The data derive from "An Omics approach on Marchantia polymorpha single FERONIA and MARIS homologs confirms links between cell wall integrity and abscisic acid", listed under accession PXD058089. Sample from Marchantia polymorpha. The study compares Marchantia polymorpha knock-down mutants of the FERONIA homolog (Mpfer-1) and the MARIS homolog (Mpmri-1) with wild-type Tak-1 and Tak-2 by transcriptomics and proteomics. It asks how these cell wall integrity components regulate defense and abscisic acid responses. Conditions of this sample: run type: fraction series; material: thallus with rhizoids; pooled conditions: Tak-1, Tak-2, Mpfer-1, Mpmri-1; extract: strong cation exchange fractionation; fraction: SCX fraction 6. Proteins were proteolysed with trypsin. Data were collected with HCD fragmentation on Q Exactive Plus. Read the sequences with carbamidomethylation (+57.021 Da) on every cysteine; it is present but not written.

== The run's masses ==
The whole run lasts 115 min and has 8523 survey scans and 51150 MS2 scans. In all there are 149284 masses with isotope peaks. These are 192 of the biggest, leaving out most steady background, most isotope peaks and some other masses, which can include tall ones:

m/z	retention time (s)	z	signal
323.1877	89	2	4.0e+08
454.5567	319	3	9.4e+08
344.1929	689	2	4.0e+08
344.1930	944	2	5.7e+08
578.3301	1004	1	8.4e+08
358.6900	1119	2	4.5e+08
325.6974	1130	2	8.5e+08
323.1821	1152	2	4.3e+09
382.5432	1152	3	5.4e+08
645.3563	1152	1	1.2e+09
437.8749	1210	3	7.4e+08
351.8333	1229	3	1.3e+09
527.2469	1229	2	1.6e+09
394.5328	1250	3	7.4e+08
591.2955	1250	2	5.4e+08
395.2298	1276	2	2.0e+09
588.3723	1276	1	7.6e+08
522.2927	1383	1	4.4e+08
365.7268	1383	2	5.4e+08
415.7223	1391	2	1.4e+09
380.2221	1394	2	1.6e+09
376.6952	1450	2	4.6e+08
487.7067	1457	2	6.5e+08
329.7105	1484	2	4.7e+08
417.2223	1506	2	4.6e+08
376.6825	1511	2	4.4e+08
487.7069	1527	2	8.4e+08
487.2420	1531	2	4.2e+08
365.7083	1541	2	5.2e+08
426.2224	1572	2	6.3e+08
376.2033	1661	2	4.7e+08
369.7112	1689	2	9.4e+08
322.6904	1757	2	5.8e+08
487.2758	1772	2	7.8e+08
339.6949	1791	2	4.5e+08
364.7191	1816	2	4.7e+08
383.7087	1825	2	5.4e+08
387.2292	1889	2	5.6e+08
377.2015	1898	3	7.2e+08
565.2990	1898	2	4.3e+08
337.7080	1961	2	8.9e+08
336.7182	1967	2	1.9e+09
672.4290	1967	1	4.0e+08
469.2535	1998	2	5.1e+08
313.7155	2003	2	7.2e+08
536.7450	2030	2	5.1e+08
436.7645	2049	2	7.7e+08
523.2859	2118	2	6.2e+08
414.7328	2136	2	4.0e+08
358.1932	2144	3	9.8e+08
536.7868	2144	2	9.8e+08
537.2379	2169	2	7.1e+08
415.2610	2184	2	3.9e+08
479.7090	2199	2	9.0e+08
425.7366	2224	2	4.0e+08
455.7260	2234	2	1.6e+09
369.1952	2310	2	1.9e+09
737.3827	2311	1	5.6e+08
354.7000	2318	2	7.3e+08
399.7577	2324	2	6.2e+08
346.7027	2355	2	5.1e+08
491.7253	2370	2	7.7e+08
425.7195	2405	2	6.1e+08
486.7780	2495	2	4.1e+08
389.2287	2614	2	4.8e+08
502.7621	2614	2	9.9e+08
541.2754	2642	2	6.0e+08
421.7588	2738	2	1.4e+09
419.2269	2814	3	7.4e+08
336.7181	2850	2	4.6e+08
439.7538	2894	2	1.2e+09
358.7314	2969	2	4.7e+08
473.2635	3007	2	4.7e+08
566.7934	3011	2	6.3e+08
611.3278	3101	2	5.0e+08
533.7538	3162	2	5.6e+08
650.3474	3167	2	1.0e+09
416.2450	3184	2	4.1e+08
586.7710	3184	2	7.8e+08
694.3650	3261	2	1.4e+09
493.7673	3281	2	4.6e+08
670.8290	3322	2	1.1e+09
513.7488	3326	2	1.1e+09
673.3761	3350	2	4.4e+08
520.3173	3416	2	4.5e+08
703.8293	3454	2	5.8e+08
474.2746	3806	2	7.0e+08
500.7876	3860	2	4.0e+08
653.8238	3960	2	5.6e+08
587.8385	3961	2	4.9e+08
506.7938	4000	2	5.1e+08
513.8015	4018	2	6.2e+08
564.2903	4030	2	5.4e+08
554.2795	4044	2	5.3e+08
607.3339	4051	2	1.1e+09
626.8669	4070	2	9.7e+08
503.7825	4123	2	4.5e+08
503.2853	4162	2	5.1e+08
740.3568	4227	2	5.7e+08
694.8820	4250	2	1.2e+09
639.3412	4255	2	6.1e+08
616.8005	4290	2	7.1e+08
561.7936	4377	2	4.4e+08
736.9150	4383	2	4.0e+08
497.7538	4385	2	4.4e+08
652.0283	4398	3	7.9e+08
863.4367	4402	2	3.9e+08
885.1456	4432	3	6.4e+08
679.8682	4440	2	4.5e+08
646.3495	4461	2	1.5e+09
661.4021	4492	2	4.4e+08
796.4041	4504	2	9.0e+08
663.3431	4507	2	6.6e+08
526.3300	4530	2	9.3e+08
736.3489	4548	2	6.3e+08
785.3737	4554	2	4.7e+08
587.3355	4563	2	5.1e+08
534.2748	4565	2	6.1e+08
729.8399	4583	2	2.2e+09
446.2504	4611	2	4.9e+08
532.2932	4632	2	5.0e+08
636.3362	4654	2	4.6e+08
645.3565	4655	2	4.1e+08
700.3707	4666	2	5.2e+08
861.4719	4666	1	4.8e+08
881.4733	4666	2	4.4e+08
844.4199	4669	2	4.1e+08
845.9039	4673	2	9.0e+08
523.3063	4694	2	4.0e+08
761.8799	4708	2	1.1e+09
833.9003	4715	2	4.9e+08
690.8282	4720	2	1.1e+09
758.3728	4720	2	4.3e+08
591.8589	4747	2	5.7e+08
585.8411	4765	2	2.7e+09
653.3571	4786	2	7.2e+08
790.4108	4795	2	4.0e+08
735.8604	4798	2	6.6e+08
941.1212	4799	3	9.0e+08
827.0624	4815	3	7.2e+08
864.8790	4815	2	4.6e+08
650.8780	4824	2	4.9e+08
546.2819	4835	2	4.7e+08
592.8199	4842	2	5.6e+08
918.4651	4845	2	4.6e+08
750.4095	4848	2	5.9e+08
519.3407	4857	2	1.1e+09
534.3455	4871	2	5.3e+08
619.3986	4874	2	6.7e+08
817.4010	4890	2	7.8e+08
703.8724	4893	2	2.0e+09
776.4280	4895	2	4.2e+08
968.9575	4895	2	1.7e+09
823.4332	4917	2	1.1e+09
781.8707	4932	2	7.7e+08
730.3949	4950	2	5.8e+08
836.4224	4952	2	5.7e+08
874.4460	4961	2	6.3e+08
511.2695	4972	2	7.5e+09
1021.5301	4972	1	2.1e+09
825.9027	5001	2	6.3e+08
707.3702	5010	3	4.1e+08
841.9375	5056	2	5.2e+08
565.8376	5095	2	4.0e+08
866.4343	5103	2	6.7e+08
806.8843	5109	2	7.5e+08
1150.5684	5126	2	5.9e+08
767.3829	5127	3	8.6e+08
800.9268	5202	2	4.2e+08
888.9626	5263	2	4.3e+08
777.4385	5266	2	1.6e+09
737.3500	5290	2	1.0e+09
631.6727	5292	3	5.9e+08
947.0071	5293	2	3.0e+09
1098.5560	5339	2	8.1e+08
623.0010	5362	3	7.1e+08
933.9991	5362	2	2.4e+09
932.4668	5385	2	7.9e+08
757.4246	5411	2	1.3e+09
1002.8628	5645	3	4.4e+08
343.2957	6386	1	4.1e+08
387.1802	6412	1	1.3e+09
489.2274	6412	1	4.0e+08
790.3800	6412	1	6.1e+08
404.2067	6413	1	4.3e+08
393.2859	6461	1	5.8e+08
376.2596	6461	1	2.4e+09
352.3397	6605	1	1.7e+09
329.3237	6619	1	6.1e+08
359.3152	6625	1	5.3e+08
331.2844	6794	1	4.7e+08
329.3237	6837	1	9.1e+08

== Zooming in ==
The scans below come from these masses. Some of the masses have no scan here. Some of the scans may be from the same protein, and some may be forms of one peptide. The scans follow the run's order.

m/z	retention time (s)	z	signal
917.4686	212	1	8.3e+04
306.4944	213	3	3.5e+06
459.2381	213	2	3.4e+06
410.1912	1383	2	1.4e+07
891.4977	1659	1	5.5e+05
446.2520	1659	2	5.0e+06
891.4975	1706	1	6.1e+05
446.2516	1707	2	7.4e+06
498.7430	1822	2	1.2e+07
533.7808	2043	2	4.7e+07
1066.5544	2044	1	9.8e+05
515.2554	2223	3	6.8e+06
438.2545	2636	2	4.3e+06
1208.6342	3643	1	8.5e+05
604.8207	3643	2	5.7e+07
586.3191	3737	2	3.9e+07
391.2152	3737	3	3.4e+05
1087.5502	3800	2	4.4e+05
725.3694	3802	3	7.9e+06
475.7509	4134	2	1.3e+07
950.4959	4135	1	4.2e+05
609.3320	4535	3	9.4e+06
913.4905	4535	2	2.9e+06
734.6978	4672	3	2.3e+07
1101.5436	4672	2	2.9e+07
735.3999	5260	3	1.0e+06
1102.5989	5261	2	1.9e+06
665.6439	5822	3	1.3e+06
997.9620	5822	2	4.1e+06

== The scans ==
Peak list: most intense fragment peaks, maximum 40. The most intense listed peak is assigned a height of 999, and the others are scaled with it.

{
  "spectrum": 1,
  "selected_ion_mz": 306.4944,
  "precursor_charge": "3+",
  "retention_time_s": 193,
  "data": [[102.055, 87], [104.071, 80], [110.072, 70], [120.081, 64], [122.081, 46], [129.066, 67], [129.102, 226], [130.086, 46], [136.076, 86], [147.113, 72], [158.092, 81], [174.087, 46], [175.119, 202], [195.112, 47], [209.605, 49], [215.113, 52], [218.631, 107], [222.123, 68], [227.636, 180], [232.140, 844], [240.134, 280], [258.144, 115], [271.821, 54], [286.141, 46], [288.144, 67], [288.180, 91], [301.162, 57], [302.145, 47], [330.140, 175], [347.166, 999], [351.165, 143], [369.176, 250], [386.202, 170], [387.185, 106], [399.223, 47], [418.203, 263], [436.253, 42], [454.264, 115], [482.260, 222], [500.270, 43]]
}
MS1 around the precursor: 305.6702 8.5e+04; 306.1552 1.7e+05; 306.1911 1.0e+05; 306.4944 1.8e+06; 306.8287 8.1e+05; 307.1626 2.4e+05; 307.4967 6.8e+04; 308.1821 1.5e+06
ID: EKEIAN[Deamidated]GR (99%)
Peak labels:
347.166	y3
232.140	y2
240.134	b2-H2O
418.203	y4
369.176	b3-H2O
482.260	b4-H2O
175.119	y1
330.140	y3-NH3
386.202	y7-NH3^2
258.144	b2
387.185	b3
102.055	a1
158.092	y1-NH3
215.113	y2-NH3
209.605	y4^2
174.087	y3^2
500.270	b4

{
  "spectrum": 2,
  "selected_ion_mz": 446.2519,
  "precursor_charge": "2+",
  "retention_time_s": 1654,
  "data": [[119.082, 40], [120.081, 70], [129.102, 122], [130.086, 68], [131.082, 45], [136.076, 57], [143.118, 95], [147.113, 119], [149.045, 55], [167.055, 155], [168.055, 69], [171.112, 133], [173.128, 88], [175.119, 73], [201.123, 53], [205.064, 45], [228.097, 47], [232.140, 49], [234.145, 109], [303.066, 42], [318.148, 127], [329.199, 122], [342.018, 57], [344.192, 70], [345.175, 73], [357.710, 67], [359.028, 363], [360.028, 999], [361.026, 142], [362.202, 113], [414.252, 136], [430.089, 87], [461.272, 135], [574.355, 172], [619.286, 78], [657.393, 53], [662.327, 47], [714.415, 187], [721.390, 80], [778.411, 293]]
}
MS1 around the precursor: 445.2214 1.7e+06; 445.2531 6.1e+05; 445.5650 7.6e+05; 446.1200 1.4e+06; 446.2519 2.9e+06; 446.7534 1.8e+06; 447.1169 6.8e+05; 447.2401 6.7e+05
ID: LGM[Oxidation]LVQSK (99%)
Peak labels:
778.411	y7
714.415	y7-CH4SO
574.355	y5
414.252	precursor-CH4SO^2
461.272	y4
171.112	b2
318.148	b3
129.102	y1-H2O
147.113	y1
362.202	y3
234.145	y2
143.118	a2
721.390	y6
345.175	y3-NH3
344.192	y3-H2O
130.086	y1-NH3
657.393	y6-CH4SO

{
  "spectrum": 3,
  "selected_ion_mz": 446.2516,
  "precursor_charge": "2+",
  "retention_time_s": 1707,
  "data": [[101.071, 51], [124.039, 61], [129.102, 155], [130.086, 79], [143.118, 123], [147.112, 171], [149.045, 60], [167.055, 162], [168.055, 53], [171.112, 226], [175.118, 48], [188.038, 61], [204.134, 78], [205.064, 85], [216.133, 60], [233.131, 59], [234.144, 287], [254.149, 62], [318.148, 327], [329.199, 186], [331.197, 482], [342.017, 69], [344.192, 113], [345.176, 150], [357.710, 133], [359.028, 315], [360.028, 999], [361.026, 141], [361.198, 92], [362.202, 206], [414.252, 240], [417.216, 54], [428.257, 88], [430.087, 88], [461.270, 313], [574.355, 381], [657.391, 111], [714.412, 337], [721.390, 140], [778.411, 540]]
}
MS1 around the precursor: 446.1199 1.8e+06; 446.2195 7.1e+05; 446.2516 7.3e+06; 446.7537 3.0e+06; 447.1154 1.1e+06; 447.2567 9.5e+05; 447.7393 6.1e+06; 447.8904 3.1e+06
Same precursor as scan 2. The peaks in common include scan 2's b3, y1, y2, y3, y4, y5, y6 and y7.
ID: LGM[Oxidation]LVQSK (99%)
Peak labels:
778.411	y7
574.355	y5
714.412	y7-CH4SO
318.148	b3
461.270	y4
234.144	y2
414.252	precursor-CH4SO^2
171.112	b2
362.202	y3
329.199	y6-CH4SO^2
147.112	y1
129.102	y1-H2O
345.176	y3-NH3
721.390	y6
143.118	a2
344.192	y3-H2O
657.391	y6-CH4SO
361.198	y6^2
205.064	int. GM[Oxidation]
130.086	y1-NH3
254.149	b3-CH4SO
216.133	y2-H2O
417.216	int. GM[Oxidation]LV
101.071	imm(Q)

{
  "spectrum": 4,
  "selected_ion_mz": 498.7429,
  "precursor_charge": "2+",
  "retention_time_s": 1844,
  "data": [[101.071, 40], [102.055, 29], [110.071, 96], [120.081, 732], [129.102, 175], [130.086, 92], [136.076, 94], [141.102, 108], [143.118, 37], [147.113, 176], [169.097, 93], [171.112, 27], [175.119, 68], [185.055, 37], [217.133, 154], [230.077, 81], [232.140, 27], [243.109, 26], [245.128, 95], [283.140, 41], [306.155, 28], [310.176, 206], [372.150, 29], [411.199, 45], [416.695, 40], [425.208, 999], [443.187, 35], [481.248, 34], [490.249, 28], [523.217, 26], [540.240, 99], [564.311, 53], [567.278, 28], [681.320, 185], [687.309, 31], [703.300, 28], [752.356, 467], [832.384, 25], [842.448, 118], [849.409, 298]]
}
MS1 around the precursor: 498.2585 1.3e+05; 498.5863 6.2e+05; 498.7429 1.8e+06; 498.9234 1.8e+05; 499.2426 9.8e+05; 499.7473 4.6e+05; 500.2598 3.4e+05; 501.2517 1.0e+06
ID: FPANQEYK (99%)
Peak labels:
425.208	y7^2
120.081	imm(F)
752.356	y6
849.409	y7
310.176	y2
681.320	y5
147.113	y1
129.102	y1-H2O
217.133	a2
141.102	int. PA-CO
540.240	int. PANQE
245.128	b2
136.076	imm(Y)
169.097	int. PA
130.086	y1-NH3
411.199	int. PANQ
283.140	int. PAN
416.695	y7-NH3^2
101.071	imm(Q)
443.187	int. ANQE
687.309	b6
102.055	imm(E)
372.150	int. NQE
703.300	int. PANQEY
567.278	y4
243.109	int. NQ
832.384	y7-NH3

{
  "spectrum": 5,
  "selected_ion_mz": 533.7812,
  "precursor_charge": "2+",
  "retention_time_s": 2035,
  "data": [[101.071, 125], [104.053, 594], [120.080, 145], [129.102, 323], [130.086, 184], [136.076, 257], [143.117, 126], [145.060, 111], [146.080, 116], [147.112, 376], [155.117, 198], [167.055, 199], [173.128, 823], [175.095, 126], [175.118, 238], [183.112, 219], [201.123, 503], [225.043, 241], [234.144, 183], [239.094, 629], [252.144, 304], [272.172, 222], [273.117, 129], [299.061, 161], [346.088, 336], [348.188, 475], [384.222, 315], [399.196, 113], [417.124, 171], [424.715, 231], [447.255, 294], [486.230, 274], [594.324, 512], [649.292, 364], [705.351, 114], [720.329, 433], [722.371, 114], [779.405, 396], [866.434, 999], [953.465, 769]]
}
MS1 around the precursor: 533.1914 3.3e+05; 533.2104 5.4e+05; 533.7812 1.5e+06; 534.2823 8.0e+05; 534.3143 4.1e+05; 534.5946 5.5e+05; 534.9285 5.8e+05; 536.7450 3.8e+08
ID: LSSGQFVNSK (99%)
Peak labels:
866.434	y8
173.128	a2
953.465	y9
594.324	y5
201.123	b2
348.188	y3
779.405	y7
147.112	y1
129.102	y1-H2O
447.255	y4
424.715	y8-H2O^2
183.112	b2-H2O
130.086	y1-NH3
234.144	y2
120.080	imm(F)
273.117	int. SGQ
101.071	imm(Q)
705.351	y6-NH3
145.060	int. SG

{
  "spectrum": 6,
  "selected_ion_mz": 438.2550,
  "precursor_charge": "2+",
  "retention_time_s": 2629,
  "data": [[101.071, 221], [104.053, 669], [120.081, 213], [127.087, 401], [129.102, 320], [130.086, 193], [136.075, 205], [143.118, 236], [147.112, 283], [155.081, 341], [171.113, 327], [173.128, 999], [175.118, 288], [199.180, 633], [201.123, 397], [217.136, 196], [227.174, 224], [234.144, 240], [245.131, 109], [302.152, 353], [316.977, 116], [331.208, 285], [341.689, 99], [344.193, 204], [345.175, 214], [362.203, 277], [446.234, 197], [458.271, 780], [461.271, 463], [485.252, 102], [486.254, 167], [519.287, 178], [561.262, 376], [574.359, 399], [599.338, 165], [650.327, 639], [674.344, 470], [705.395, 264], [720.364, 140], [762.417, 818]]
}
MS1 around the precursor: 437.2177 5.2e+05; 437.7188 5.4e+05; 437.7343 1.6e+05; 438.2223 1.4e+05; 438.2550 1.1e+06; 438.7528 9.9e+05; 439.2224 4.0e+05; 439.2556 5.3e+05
Against scan 3, the neutral mass is about 15.99 Da lighter. Recurring here: scan 3's b2, y1, y2, y3, y4 and y5. Shifted by that mass: scan 3's b3 to 302.152, y6 to 705.395, y7 to 762.417.
ID: LGMLVQSK (99%)
Peak labels:
762.417	y7
104.053	imm(M)
461.271	y4
574.359	y5
302.152	b3
171.113	b2
129.102	y1-H2O
147.112	y1
362.203	y3
705.395	y6
234.144	y2
143.118	a2
101.071	imm(Q)
345.175	y3-NH3
344.193	y3-H2O
130.086	y1-NH3

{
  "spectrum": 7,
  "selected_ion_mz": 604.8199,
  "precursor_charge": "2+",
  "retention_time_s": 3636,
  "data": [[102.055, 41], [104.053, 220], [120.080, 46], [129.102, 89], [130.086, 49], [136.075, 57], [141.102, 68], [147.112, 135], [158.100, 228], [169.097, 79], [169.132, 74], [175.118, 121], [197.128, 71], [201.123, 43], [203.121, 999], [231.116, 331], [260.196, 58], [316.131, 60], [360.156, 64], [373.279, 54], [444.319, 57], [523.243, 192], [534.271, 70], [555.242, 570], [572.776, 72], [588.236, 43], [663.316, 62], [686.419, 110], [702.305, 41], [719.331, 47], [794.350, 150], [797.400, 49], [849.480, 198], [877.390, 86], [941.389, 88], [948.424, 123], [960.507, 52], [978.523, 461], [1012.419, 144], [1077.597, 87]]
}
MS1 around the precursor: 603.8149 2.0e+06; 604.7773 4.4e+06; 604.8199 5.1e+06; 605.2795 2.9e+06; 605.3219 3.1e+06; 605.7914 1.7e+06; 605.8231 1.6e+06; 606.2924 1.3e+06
ID: MVEYNQALIK (99%)
Peak labels:
203.121	a2
978.523	y8
231.116	b2
104.053	imm(M)
849.480	y7
147.112	y1
686.419	y6
129.102	y1-H2O
1077.597	y9
360.156	b3
260.196	y2
136.075	imm(Y)
444.319	y4
373.279	y3
960.507	y8-H2O
130.086	y1-NH3
102.055	imm(E)

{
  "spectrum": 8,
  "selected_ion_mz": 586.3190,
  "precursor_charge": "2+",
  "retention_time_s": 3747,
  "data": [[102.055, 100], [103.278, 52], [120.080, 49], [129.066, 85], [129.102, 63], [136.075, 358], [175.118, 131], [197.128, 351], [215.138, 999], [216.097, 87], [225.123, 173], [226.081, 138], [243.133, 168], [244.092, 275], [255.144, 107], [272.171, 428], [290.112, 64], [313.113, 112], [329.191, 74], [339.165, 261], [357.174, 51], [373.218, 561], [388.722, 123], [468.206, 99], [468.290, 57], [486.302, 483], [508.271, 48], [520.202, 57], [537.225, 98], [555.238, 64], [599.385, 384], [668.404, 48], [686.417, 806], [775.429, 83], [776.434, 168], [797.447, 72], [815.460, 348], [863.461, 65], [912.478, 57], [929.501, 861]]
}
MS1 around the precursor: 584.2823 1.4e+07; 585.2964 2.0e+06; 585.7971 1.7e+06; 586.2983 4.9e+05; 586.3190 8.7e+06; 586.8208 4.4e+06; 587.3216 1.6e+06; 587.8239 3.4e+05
ID: EINESLLTPR (99%)
Peak labels:
215.138	a2
929.501	y8
686.417	y6
373.218	y3
486.302	y4
272.171	y2
599.385	y5
815.460	y7
244.092	int. NE
339.165	b3-H2O
225.123	b2-H2O
243.133	b2
226.081	int. NE-H2O
175.118	y1
255.144	y2-NH3
102.055	a1
468.206	b4-H2O
216.097	int. NE-CO
797.447	y7-H2O
555.238	b5-H2O
468.290	y4-H2O
912.478	y8-NH3
357.174	b3
668.404	y6-H2O

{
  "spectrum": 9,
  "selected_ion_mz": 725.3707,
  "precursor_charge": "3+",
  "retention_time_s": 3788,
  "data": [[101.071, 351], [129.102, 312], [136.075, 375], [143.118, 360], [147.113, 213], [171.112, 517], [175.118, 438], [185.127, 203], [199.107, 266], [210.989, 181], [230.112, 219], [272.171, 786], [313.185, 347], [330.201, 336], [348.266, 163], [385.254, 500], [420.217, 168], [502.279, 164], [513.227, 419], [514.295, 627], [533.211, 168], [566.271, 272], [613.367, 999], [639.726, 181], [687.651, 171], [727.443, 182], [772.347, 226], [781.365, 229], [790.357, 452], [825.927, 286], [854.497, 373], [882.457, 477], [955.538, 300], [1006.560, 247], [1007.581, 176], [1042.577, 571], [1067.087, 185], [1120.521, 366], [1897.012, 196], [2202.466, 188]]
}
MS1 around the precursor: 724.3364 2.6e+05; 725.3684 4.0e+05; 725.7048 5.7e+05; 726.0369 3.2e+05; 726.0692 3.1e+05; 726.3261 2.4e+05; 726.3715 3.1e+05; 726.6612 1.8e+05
ID: VASKDDSSPSSASTQLVELPR (90%)
Peak labels:
613.367	y5
272.171	y2
514.295	y4
1042.577	y9
171.112	b2
385.254	y3
790.357	b8
175.118	y1
854.497	y7
143.118	a2
101.071	imm(Q)
781.365	b16^2
772.347	b8-H2O
230.112	int. TQ

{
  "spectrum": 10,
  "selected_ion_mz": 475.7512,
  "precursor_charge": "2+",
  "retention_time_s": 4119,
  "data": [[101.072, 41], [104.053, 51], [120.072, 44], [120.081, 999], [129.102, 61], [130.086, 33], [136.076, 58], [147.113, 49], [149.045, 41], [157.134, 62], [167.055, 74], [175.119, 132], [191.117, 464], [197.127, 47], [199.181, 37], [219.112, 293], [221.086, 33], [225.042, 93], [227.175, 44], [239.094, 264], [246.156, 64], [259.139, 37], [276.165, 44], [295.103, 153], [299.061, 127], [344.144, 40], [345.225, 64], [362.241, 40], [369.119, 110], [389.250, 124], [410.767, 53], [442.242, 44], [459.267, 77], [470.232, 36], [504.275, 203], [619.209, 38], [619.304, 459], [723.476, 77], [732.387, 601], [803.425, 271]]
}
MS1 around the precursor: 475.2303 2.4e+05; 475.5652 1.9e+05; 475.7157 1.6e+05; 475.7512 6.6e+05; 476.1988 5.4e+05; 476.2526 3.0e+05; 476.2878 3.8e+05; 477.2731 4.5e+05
ID: FAIDDITR (99%)
Peak labels:
120.081	imm(F)
732.387	y6
191.117	a2
619.304	y5
219.112	b2
803.425	y7
504.275	y4
175.119	y1
389.250	y3
276.165	y2
344.144	int. IDD
259.139	y2-NH3

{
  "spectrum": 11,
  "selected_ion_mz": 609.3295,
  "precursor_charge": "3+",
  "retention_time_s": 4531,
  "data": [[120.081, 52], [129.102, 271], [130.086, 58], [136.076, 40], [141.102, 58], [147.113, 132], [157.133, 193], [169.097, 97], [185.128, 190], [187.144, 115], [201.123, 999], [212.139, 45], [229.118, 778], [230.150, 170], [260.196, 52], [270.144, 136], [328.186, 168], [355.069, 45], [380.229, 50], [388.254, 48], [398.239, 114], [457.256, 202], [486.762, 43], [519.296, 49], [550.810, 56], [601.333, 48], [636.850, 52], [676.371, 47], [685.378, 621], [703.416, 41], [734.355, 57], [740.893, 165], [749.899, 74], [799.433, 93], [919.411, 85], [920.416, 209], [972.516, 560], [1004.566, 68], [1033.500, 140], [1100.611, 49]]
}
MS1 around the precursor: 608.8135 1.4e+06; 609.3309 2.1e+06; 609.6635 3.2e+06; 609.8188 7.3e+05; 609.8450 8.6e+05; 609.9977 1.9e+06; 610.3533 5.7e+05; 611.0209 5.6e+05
ID: DIVEPATKPGDLAMGAIK (99%)
Peak labels:
201.123	a2
229.118	b2
685.378	y14^2
972.516	y10
129.102	y1-H2O
157.133	int. LA-CO
185.128	int. LA
230.150	int. TK
328.186	b3
740.893	y15-H2O^2
270.144	int. PAT
147.113	y1
398.239	int. PATK
169.097	int. PA
799.433	y16^2
749.899	y15^2
141.102	int. PA-CO
130.086	y1-NH3
550.810	y11^2
260.196	y2
636.850	y13^2
1100.611	y11
519.296	y5
388.254	y4
601.333	y12^2
676.371	y14-H2O^2
212.139	int. TK-H2O
486.762	y10^2
703.416	y7

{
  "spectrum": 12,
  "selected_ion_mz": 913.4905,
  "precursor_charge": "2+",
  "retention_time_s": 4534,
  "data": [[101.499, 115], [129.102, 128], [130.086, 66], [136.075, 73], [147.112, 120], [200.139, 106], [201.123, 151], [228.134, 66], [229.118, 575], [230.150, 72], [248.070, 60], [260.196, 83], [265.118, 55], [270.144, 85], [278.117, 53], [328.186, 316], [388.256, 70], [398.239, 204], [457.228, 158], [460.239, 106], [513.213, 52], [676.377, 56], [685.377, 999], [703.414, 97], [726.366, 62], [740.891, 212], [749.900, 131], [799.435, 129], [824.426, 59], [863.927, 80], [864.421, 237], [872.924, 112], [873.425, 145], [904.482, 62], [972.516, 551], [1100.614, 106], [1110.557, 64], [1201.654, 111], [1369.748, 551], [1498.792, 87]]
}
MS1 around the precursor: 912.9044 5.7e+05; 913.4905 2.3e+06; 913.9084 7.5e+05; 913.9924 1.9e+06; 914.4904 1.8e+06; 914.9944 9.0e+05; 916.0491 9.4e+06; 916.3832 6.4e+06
Same neutral mass as scan 11, at another charge and at about the same time. The peaks in common include that scan's y2, y4, y7, y10, y11, y14^2, y15^2 and y16^2.
ID: DIVEPATKPGDLAMGAIK (99%)
Peak labels:
685.377	y14^2
229.118	b2
972.516	y10
1369.748	y14
328.186	b3
740.891	y15-H2O^2
398.239	int. PATK
457.228	b4
201.123	a2
749.900	y15^2
799.435	y16^2
129.102	y1-H2O
147.112	y1
1201.654	y12
1100.614	y11
703.414	y7
1498.792	y15
270.144	int. PAT
260.196	y2
230.150	int. TK
388.256	y4
130.086	y1-NH3
904.482	precursor-H2O^2
726.366	b7
676.377	y14-H2O^2

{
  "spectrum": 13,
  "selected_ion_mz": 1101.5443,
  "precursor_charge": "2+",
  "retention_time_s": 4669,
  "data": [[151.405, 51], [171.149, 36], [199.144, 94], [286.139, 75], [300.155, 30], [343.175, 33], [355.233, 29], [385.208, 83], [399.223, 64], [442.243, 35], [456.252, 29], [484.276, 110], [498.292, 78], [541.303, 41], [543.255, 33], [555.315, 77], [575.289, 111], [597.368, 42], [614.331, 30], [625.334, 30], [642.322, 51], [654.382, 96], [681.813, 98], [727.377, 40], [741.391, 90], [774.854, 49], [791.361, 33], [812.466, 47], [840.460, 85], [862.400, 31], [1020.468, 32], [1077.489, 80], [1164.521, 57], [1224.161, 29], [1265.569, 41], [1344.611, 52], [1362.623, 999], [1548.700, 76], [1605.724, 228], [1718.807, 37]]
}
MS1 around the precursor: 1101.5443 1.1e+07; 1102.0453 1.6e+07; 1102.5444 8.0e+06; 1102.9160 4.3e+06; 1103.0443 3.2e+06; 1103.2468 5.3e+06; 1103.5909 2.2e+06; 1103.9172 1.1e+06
ID: VVVGEIGWPTSGGTATDTNNAR (99%)
Peak labels:
1362.623	y14
1605.724	y16
575.289	y5
484.276	b5
681.813	y14^2
654.382	b7
199.144	b2
840.460	b8
385.208	int. VVGE
1077.489	y11
1548.700	y15
286.139	int. VGE
399.223	int. VGEI
1164.521	y12
1344.611	y14-H2O
774.854	y15^2
812.466	a8
1265.569	y13
1718.807	y17
171.149	a2
791.361	y7
343.175	y3-NH3
1020.468	y10
862.400	y8
300.155	int. GEI
355.233	b4

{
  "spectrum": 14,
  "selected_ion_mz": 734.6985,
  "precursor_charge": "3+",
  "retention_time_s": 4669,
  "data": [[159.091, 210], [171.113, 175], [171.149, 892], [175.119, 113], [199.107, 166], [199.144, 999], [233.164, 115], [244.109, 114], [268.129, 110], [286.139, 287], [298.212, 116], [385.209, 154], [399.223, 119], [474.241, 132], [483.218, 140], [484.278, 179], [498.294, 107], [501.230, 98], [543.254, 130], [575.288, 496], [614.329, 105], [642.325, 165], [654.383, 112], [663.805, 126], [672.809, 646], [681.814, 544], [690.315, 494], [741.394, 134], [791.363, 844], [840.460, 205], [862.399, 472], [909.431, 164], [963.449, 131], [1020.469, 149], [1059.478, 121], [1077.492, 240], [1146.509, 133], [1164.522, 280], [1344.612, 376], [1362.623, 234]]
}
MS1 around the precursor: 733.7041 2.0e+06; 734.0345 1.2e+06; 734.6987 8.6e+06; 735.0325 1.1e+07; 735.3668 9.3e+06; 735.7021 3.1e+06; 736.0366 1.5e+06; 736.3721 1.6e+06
The same neutral mass as scan 13, in a different charge state and at about the same time. Recurring here: that scan's y5, y7, y8, y10, y11, y12, y14 and y14^2.
ID: VVVGEIGWPTSGGTATDTNNAR (99%)
Peak labels:
199.144	b2
171.149	a2
791.363	y7
672.809	y14-H2O^2
681.814	y14^2
575.288	y5
690.315	y6
862.399	y8
1344.612	y14-H2O
286.139	int. VGE
1164.522	y12
1077.492	y11
1362.623	y14
159.091	imm(W)
840.460	b8
484.278	b5
171.113	int. IG
199.107	int. PT
385.209	int. VVGE
1020.469	y10
1146.509	y12-H2O
474.241	y4
963.449	y9
1059.478	y11-H2O
399.223	int. VGEI
298.212	b3
244.109	int. GW
175.119	y1
654.383	b7
268.129	int. VGE-H2O
501.230	int. PTSGGT

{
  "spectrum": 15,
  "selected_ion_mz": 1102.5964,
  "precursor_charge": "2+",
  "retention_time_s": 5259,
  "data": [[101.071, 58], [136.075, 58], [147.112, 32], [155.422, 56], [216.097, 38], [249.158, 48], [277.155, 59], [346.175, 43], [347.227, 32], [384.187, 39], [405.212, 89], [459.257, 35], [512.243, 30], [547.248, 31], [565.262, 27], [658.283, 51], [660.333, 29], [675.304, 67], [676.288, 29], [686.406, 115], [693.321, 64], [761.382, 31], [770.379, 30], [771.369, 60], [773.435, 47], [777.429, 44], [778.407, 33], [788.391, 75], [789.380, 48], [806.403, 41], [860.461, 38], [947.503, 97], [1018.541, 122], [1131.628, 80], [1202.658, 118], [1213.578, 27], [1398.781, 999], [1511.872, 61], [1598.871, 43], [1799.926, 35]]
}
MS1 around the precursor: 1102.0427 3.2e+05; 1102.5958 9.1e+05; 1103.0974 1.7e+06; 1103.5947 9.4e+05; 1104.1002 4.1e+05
ID: YLQSNSIPVALASSSPLESIK (99%)
Peak labels:
1398.781	y14
1018.541	y10
1202.658	y12
686.406	y6
947.503	y9
405.212	b3
1131.628	y11
788.391	b7-H2O
675.304	b6-H2O
693.321	b6
1511.872	y15
277.155	b2
136.075	imm(Y)
101.071	imm(Q)
789.380	b7-NH3
249.158	a2
773.435	y7
1598.871	y16
806.403	b7
860.461	y8
216.097	int. QS
778.407	a7
347.227	y3
147.112	y1
676.288	b6-NH3

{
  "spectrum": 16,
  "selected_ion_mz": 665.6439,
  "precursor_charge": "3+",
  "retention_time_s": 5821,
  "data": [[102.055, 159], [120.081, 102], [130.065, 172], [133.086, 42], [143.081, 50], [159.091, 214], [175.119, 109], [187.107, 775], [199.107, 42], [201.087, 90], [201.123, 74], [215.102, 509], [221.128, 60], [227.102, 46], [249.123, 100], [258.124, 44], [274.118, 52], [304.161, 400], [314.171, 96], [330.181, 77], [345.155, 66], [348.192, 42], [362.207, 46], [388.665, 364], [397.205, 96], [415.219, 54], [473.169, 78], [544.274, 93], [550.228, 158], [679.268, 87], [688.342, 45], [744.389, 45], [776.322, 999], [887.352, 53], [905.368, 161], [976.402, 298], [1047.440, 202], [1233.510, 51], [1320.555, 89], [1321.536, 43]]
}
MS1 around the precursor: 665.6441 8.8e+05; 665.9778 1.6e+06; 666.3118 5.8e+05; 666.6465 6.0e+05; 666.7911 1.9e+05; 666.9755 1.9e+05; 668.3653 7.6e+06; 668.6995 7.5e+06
ID: DVVTFLSWAAEPEMDER (99%)
Peak labels:
776.322	y6
187.107	a2
215.102	b2
304.161	y2
388.665	y6^2
976.402	y8
159.091	imm(W)
1047.440	y9
905.368	y7
102.055	imm(E)
550.228	y4
175.119	y1
120.081	imm(F)
249.123	int. TF
397.205	b4-H2O
314.171	b3
544.274	b5-H2O
201.087	int. AE
1320.555	y11
679.268	y5
473.169	int. PEMD
330.181	int. VTF-H2O
201.123	int. VT
345.155	int. SWA
221.128	int. TF-CO
415.219	b4
887.352	y7-H2O
274.118	int. SW
1233.510	y10
143.081	int. AA
362.207	int. TFL
227.102	int. EP
744.389	b7-H2O
258.124	int. WA
348.192	int. VTF
199.107	int. EP-CO

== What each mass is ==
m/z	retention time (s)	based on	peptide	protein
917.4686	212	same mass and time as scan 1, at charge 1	EKEIAN[Deamidated]GR	Chlorophyll a-b binding protein, chloroplastic (A0A176W1W6)
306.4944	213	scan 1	EKEIAN[Deamidated]GR	Chlorophyll a-b binding protein, chloroplastic (A0A176W1W6)
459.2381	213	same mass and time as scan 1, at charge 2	EKEIAN[Deamidated]GR	Chlorophyll a-b binding protein, chloroplastic (A0A176W1W6)
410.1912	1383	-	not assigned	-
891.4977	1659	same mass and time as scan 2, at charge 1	LGM[Oxidation]LVQSK	Chlorophyll a-b binding protein, chloroplastic (A0A176W1W6)
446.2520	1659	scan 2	LGM[Oxidation]LVQSK	Chlorophyll a-b binding protein, chloroplastic (A0A176W1W6)
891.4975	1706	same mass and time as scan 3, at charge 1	LGM[Oxidation]LVQSK	Chlorophyll a-b binding protein, chloroplastic (A0A176W1W6)
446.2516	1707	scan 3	LGM[Oxidation]LVQSK	Chlorophyll a-b binding protein, chloroplastic (A0A176W1W6)
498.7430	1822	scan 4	FPANQEYK	Chlorophyll a-b binding protein, chloroplastic (A0A176W1W6)
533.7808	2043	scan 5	LSSGQFVNSK	Bulb-type lectin domain-containing protein (A0A176W3V3)
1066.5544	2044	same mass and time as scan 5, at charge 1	LSSGQFVNSK	Bulb-type lectin domain-containing protein (A0A176W3V3)
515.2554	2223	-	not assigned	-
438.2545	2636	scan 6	LGMLVQSK	Chlorophyll a-b binding protein, chloroplastic (A0A176W1W6)
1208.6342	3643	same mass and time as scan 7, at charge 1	MVEYNQALIK	magnesium-protoporphyrin IX monomethyl ester (oxidative) cyclase (A0A176WAM2)
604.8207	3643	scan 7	MVEYNQALIK	magnesium-protoporphyrin IX monomethyl ester (oxidative) cyclase (A0A176WAM2)
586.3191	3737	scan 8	EINESLLTPR	magnesium-protoporphyrin IX monomethyl ester (oxidative) cyclase (A0A176WAM2)
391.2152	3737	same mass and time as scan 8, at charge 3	EINESLLTPR	magnesium-protoporphyrin IX monomethyl ester (oxidative) cyclase (A0A176WAM2)
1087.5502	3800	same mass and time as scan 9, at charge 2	VASKDDSSPSSASTQLVELPR	SnoaL-like domain-containing protein (A0AAF6B758)
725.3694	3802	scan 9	VASKDDSSPSSASTQLVELPR	SnoaL-like domain-containing protein (A0AAF6B758)
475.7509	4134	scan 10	FAIDDITR	SnoaL-like domain-containing protein (A0AAF6B758)
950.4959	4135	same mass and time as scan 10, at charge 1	FAIDDITR	SnoaL-like domain-containing protein (A0AAF6B758)
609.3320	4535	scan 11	DIVEPATKPGDLAMGAIK	SnoaL-like domain-containing protein (A0AAF6B758)
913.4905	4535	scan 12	DIVEPATKPGDLAMGAIK	SnoaL-like domain-containing protein (A0AAF6B758)
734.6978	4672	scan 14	VVVGEIGWPTSGGTATDTNNAR	Bulb-type lectin domain-containing protein (A0A176W3V3)
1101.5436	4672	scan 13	VVVGEIGWPTSGGTATDTNNAR	Bulb-type lectin domain-containing protein (A0A176W3V3)
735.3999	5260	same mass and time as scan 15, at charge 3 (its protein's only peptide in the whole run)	YLQSNSIPVALASSSPLESIK	riboflavin kinase (A0A176VGX9) (rests on one peptide)
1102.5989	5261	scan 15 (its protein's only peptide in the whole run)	YLQSNSIPVALASSSPLESIK	riboflavin kinase (A0A176VGX9) (rests on one peptide)
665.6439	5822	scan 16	DVVTFLSWAAEPEMDER	Cytochrome c domain-containing protein (A0A176WEB2)
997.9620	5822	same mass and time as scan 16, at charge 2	DVVTFLSWAAEPEMDER	Cytochrome c domain-containing protein (A0A176WEB2)

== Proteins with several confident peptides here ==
- Scans 1, 2, 3, 4 and 6: 3 peptides of Chlorophyll a-b binding protein, chloroplastic (AXG93_1440s1100, A0A176W1W6). These scans cover residues 192-207 and 214-221 of its 249 residues.
- Scans 5, 13 and 14: 2 peptides of Bulb-type lectin domain-containing protein (AXG93_2923s1010, A0A176W3V3). These scans cover residues 264-285 and 360-369 of its 465 residues.
- Scans 7 and 8: 2 peptides of magnesium-protoporphyrin IX monomethyl ester (oxidative) cyclase (AXG93_3884s1390, A0A176WAM2). These scans cover residues 66-75 and 355-364 of its 415 residues.
- Scans 9, 10, 11 and 12: 3 peptides of SnoaL-like domain-containing protein (Mp_4g06800, A0AAF6B758). These scans cover residues 60-80, 143-150 and 195-212 of its 228 residues.